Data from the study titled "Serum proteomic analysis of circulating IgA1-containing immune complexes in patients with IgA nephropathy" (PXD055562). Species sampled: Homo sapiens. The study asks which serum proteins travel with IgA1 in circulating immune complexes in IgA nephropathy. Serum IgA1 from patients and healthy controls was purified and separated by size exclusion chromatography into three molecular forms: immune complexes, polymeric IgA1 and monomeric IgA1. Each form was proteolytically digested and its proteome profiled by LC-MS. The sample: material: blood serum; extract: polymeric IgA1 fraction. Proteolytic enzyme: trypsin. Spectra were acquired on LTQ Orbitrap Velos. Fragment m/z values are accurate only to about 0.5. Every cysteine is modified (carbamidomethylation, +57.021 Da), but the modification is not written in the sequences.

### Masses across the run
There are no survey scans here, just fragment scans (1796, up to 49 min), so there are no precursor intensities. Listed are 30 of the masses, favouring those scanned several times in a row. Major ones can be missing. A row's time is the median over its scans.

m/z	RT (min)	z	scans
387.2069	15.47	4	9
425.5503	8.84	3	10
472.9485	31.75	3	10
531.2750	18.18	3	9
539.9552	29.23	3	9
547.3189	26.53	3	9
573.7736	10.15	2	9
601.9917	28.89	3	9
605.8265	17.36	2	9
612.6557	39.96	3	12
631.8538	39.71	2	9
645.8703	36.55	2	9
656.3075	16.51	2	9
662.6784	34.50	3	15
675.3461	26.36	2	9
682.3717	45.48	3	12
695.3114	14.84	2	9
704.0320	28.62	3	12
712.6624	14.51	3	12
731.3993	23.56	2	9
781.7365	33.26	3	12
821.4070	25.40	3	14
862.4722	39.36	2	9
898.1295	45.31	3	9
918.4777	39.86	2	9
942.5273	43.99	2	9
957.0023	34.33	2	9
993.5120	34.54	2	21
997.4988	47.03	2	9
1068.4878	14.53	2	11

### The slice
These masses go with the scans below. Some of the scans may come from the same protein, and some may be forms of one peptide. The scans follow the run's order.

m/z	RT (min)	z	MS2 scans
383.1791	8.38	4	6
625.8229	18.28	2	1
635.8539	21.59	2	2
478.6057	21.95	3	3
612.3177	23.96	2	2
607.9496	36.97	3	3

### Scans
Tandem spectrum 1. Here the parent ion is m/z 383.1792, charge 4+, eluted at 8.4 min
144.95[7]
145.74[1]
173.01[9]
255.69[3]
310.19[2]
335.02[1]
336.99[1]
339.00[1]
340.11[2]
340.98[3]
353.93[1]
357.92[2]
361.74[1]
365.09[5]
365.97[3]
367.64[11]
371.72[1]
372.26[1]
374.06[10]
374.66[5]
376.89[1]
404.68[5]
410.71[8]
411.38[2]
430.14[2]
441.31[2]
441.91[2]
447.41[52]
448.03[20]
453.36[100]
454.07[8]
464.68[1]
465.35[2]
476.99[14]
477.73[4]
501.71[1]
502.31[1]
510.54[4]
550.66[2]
Putative peptide: TAQEGDHGSHVYTK
Match confidence: 85%
Protein: Alpha-2-macroglobulin (A2M, P01023)
Ion assignments: y4 = 510.54; y12+++ = 453.36; y13+++ = 476.99; b2 = 173.01; b11+++ = 374.06; y12-H2O+++ = 447.41; y10+++ or y6++ = 367.64

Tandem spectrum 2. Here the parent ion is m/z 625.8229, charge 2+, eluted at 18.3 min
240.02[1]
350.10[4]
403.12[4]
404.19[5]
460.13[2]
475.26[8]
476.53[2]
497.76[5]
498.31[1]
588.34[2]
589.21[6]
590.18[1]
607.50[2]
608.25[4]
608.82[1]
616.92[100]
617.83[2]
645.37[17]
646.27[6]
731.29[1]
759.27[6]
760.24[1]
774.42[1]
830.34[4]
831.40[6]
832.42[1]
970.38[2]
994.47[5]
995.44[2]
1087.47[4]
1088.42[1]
Putative peptide: KFGADDKNEVK
Match confidence: 35%
Protein: Synaptotagmin-4 (SYT4, Q9H2B2), if the peptide is right
Ion assignments: b4 = 404.19; y7-NH3 = 830.34; b10-NH3 = 1087.47; precursor-H2O++ = 616.92; b10-NH3 M+1 = 1088.42

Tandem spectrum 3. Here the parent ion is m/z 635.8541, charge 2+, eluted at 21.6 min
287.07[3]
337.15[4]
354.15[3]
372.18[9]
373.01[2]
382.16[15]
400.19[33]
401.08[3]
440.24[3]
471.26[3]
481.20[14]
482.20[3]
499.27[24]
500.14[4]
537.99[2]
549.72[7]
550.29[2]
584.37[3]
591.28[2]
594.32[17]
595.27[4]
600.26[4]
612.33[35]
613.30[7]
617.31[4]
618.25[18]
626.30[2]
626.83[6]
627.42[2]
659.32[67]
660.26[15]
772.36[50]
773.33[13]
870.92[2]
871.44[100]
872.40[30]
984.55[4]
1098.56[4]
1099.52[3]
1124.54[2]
Putative peptide: SAIQVPTDLAQK
Match confidence: 85%
Protein: Ras-related protein Rab-33B (RAB33B, Q9H082)
Ion assignments: y7 = 772.36; y8 = 871.44; b4 = 400.19; b5 = 499.27; b11 = 1124.54; b4-H2O = 382.16; b5-H2O = 481.20; a4 = 372.18; a5 = 471.26; precursor-H2O++ = 626.83; b4 M+1 = 401.08; b5 M+1 = 500.14; y7 M+1 = 773.33; y8 M+1 = 872.40

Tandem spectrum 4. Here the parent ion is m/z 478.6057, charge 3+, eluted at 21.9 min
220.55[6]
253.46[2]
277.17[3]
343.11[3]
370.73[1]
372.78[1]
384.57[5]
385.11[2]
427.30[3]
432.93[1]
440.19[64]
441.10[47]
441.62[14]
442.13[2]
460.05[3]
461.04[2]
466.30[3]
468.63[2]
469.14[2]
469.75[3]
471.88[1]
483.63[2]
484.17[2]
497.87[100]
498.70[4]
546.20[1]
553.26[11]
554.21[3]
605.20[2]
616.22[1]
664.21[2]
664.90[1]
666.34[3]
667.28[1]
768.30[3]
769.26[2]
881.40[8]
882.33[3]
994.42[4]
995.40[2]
Putative peptide: IVVQPETQHRAR
Match confidence: 50%
Protein: Nuclear factor of activated T-cells 5 (NFAT5, O94916), if the peptide is right
Ion assignments: y6 = 768.30; y8 = 994.42; y8++ = 497.87; b4 = 440.19; b6 = 666.34; y9-NH3++ or y9-H2O++ = 553.26; y6 M+1 = 769.26; y8 M+1 = 995.40

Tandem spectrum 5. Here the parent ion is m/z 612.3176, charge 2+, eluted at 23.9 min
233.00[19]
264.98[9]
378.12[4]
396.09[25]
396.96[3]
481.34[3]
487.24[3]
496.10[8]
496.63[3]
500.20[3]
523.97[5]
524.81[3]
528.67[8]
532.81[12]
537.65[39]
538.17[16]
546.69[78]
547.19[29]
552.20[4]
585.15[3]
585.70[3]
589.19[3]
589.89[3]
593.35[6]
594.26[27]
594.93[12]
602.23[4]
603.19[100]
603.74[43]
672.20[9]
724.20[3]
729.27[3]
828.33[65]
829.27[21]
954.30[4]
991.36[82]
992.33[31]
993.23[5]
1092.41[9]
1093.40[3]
Putative peptide: MTYVGVGANRR
Match confidence: 98%
Protein: Alsin (ALS2, Q96Q42)
Ion assignments: y6 = 672.20; y7 = 729.27; y8 = 828.33; y9 = 991.36; y9++ = 496.10; y10 = 1092.41; y10++ = 546.69; b2 = 233.00; b3 = 396.09; b5 = 552.20; y10-H2O++ = 537.65; b3-H2O = 378.12; precursor-H2O++ = 603.19; b3 M+1 = 396.96; y8 M+1 = 829.27; y9 M+1 = 992.33; y10 M+1 = 1093.40

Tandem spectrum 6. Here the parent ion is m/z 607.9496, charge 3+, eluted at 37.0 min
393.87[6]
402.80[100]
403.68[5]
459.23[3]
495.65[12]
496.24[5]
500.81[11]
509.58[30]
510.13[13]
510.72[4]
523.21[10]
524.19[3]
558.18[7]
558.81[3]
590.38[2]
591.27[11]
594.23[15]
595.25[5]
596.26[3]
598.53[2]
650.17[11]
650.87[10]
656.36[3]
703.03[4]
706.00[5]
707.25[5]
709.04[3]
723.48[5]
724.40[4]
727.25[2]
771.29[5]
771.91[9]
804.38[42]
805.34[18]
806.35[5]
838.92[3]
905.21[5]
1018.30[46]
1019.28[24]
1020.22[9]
Putative peptide: AEEPAASFSQPGSMGLDK
Match confidence: 90%
Protein: Multiple coagulation factor deficiency protein 2 (MCFD2, Q8NI22)
Ion assignments: y6 = 650.17; y8 = 804.38; y8++ = 402.80; b7 = 656.36; b10 = 1018.30; b10++ = 509.58; b11++ = 558.18; b10-H2O++ = 500.81; b16-H2O++ = 771.91; y8 M+1 = 805.34

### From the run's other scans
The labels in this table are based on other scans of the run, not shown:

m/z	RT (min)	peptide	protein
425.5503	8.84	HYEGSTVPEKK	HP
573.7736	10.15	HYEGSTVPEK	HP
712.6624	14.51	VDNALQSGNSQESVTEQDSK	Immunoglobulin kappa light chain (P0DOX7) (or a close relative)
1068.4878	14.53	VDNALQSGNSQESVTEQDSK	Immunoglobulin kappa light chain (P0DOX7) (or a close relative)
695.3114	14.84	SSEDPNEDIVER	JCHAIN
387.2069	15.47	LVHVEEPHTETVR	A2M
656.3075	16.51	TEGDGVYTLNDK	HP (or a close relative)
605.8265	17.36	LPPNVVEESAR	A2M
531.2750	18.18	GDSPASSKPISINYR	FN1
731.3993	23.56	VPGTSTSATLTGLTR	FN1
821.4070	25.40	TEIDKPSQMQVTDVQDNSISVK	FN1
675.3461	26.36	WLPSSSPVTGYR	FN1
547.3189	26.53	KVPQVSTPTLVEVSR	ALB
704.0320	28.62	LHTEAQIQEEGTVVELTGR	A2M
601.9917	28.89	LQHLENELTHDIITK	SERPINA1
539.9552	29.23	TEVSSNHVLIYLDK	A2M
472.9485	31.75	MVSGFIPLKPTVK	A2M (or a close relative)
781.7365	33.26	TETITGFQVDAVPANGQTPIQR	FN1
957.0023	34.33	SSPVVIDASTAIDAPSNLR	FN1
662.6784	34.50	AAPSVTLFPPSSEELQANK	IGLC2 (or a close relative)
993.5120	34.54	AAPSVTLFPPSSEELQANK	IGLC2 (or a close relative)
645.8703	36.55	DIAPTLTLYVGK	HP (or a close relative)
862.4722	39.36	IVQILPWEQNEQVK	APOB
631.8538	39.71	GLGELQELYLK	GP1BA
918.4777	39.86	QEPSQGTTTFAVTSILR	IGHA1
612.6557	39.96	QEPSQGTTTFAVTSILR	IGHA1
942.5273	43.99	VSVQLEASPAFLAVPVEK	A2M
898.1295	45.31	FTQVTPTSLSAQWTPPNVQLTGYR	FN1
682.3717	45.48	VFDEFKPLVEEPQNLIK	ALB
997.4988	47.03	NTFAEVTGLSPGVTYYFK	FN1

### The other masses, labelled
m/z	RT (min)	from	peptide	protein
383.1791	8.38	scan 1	TAQEGDHGSHVYTK	A2M
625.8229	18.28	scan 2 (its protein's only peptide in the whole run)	KFGADDKNEVK (only a guess)	SYT4, if the peptide is right (rests on one peptide)
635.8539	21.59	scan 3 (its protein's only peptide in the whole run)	SAIQVPTDLAQK	RAB33B (rests on one peptide)
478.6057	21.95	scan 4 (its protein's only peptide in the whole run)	IVVQPETQHRAR (only a guess)	NFAT5, if the peptide is right (rests on one peptide)
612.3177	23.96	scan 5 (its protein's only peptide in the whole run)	MTYVGVGANRR	ALS2 (rests on one peptide)
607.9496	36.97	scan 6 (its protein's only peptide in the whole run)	AEEPAASFSQPGSMGLDK	MCFD2 (rests on one peptide)